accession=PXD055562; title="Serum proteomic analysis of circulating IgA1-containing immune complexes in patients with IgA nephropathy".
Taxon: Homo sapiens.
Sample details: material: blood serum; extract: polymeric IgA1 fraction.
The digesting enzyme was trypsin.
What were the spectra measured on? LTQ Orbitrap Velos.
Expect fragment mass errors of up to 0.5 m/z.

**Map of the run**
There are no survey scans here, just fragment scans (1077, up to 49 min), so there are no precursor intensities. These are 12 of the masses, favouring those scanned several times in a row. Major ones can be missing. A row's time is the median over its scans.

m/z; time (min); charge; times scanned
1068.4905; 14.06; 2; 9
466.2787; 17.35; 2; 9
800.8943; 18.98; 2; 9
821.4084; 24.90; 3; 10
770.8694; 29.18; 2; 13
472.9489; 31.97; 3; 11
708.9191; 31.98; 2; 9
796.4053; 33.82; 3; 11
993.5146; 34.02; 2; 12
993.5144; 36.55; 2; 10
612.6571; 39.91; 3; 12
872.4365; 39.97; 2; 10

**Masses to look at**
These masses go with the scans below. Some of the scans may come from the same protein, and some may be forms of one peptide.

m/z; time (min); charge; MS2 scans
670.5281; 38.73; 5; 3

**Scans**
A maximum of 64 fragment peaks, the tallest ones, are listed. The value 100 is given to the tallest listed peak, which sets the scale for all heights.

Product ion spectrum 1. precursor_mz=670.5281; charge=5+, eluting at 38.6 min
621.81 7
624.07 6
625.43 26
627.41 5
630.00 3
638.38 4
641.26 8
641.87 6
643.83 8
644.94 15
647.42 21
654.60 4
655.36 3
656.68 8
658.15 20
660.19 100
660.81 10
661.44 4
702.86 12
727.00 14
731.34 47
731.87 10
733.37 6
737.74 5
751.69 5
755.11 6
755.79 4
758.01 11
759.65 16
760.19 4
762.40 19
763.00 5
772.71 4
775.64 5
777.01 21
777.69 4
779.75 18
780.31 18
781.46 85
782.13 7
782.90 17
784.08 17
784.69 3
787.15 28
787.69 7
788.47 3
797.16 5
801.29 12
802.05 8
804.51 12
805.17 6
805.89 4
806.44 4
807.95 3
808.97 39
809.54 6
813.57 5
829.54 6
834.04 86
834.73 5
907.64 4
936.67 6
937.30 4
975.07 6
Proposed peptide: [Acetyl]-MAGGGGDLSTRMFTEDQGVDDRLLYDIVFK
Match probability: 40%
Other contenders: MAGGGGDLSTRMFTEDQGVDDRLLYDIVFK[Acetyl] [5%]
Assigned peaks (top candidate): nothing assigned

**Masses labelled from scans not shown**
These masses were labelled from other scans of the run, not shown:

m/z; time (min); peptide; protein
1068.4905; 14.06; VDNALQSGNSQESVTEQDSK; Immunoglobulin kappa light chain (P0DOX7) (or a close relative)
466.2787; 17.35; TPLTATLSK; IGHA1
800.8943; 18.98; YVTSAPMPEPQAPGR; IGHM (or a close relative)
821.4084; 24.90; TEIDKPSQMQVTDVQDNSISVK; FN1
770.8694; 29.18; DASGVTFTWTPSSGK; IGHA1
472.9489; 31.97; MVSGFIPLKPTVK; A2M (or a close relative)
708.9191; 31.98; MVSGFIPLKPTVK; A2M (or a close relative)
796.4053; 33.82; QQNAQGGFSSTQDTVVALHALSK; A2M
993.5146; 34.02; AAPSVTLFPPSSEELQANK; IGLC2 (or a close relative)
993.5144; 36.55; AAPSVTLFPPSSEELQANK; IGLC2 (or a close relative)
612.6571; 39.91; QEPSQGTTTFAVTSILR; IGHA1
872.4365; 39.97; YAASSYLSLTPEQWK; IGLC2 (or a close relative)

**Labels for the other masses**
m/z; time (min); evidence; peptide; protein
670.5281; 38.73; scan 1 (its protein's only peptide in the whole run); [Acetyl]-MAGGGGDLSTRMFTEDQGVDDRLLYDIVFK (only a guess); SP100, if the peptide is right (rests on one peptide)